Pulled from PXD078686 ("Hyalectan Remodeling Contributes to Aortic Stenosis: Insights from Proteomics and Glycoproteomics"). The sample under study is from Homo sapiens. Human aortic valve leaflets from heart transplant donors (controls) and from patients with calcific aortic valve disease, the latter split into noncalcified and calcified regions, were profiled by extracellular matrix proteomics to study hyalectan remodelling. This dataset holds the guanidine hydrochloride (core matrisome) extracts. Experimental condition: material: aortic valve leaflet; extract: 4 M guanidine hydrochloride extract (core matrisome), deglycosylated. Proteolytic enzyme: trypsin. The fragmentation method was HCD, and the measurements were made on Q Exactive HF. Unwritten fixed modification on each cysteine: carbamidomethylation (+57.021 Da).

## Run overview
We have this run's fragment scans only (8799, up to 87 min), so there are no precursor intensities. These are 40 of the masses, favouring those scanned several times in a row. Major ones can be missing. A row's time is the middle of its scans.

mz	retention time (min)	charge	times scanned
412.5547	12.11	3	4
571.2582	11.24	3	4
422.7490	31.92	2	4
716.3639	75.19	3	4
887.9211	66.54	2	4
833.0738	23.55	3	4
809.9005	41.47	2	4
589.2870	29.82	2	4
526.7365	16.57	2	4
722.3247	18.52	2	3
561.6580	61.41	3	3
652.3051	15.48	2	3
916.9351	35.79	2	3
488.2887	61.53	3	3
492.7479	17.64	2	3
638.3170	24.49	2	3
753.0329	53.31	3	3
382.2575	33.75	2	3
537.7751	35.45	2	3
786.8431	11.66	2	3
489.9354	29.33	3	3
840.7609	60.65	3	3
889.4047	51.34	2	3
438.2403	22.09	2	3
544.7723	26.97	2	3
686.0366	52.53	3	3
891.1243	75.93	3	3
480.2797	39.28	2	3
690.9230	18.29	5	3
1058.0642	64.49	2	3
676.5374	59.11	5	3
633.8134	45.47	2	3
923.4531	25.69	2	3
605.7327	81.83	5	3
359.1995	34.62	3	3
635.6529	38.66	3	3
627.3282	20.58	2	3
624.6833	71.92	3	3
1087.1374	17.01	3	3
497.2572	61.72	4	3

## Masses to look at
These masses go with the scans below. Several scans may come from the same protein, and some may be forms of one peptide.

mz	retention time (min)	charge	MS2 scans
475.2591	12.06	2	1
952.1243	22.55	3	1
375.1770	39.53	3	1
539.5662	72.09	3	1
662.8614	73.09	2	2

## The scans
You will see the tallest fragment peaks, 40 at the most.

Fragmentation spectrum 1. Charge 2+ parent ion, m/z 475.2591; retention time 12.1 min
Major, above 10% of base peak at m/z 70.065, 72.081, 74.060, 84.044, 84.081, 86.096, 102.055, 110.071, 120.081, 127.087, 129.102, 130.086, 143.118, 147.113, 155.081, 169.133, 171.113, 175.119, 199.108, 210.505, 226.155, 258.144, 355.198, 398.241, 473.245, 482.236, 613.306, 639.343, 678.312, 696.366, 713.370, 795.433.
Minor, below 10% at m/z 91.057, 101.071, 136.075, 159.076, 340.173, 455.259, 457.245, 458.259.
Peptide: GPVGPSGPPGK, probability 99%
Protein: Collagen alpha-1(III) chain (COL3A1, P02461)
Annotated peaks:
147.113  y1 +K
398.241  y4 +PPG
455.259  y5 +G
639.343  y7 +PS
696.366  y8 +G
795.433  y9 +V
155.081  b2 +GP
129.102  y1-H2O
130.086  y1-NH3
340.173  y8-NH3++
127.087  a2
226.155  a3
70.065  imm. P
72.081  imm. V
84.081  imm. K-NH3

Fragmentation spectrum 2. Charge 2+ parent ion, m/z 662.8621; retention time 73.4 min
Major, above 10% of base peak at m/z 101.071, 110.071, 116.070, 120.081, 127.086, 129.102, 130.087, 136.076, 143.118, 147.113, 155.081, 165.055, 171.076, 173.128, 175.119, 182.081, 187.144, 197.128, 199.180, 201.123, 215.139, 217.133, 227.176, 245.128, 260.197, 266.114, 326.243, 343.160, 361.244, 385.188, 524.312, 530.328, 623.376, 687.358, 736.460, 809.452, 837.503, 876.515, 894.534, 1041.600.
Peptide: EGPFGTLVYTIK, probability 99%
Protein: Metalloproteinase inhibitor 3 (TIMP3, P35625)
Annotated peaks:
147.113  y1 +K
260.197  y2 +I
361.244  y3 +T
524.312  y4 +Y
623.376  y5 +V
736.460  y6 +L
837.503  y7 +T
894.534  y8 +G
1041.600  y9 +F
129.102  y1-H2O
130.087  y1-NH3
876.515  y8-H2O
266.114  b3-H2O
127.086  int(GP-CO)
155.081  int(GP)
187.144  int(TL-CO)
197.128  int(TL-H2O)
215.139  int(TL)
217.133  int(PF-CO)
245.128  int(PF)
120.081  imm. F
136.076  imm. Y

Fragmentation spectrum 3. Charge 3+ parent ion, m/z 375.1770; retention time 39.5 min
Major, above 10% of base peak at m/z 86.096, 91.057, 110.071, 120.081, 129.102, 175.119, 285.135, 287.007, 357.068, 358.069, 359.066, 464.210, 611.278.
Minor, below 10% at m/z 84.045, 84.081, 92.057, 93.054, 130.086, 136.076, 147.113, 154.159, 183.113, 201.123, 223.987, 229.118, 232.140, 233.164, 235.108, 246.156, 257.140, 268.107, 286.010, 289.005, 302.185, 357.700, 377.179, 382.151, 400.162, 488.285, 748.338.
Peptide: LDFHFSSDR, probability 99%
Protein: Inhibin beta C chain (INHBC, P55103)
Annotated peaks:
175.119  y1 +R
377.179  y3 +SD
464.210  y4 +S
611.278  y5 +F
748.338  y6 +H
229.118  b2 +LD
201.123  a2
235.108  int(FS)
257.140  int(FH-CO)
285.135  int(FH)
400.162  int(DFH)
86.096  imm. L/I
110.071  imm. H
120.081  imm. F

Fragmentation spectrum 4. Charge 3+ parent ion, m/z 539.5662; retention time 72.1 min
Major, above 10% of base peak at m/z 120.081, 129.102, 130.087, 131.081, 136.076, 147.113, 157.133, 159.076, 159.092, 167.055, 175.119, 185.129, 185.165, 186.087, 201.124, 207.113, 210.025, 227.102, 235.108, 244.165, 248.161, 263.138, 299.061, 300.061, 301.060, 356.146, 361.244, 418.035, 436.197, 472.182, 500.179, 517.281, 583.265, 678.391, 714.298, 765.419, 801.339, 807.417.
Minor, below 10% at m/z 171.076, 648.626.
Peptide: ESDWLGQSMFTCR, probability 90%
Protein: Immunoglobulin heavy constant mu (IGHM, P01871)
Annotated peaks:
175.119  y1 +R
436.197  y3 +TC
583.265  y4 +F
801.339  y6 +SM
500.179  b4-H2O
120.081  imm. F
159.092  imm. W

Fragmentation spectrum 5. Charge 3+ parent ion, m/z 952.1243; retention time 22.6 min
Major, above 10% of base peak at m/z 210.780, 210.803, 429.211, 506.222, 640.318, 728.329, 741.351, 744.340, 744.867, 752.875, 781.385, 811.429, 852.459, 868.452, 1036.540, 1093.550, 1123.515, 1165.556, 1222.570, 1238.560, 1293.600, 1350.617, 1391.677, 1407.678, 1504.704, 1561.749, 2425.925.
Peptide: GAP(ox)GEKGEGGPP(ox)GVAGPP(ox)GGSGPAGP(ox)P(ox)GPQGVK, probability 15%; or GAP(ox)GEKGEGGPP(ox)GVAGPP(ox)GGSGPAGPP(ox)GP(ox)QGVK, probability 15%
Localization is not certain.
Protein: Collagen alpha-1(III) chain (COL3A1, P02461), if the peptide is right
Annotated peaks, assuming the first:
811.429  y8
868.452  y9 +G
1036.540  y11 +PA
1093.550  y12 +G
1407.678  y16
752.875  y17++ +P
1561.749  y18 +G
781.385  y18++
1123.515  b13
1222.570  b14 +V
1293.600  b15 +A
1350.617  b16 +G

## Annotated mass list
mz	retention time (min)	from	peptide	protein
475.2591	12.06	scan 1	GPVGPSGPPGK	COL3A1
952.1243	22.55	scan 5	GAP(ox)GEKGEGGPP(ox)GVAGPP(ox)GGSGPAGP(ox)P(ox)GPQGVK (only a guess)	COL3A1, if the peptide is right
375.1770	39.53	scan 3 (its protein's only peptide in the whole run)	LDFHFSSDR	INHBC (rests on one peptide)
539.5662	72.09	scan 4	ESDWLGQSMFTCR	IGHM
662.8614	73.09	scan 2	EGPFGTLVYTIK	TIMP3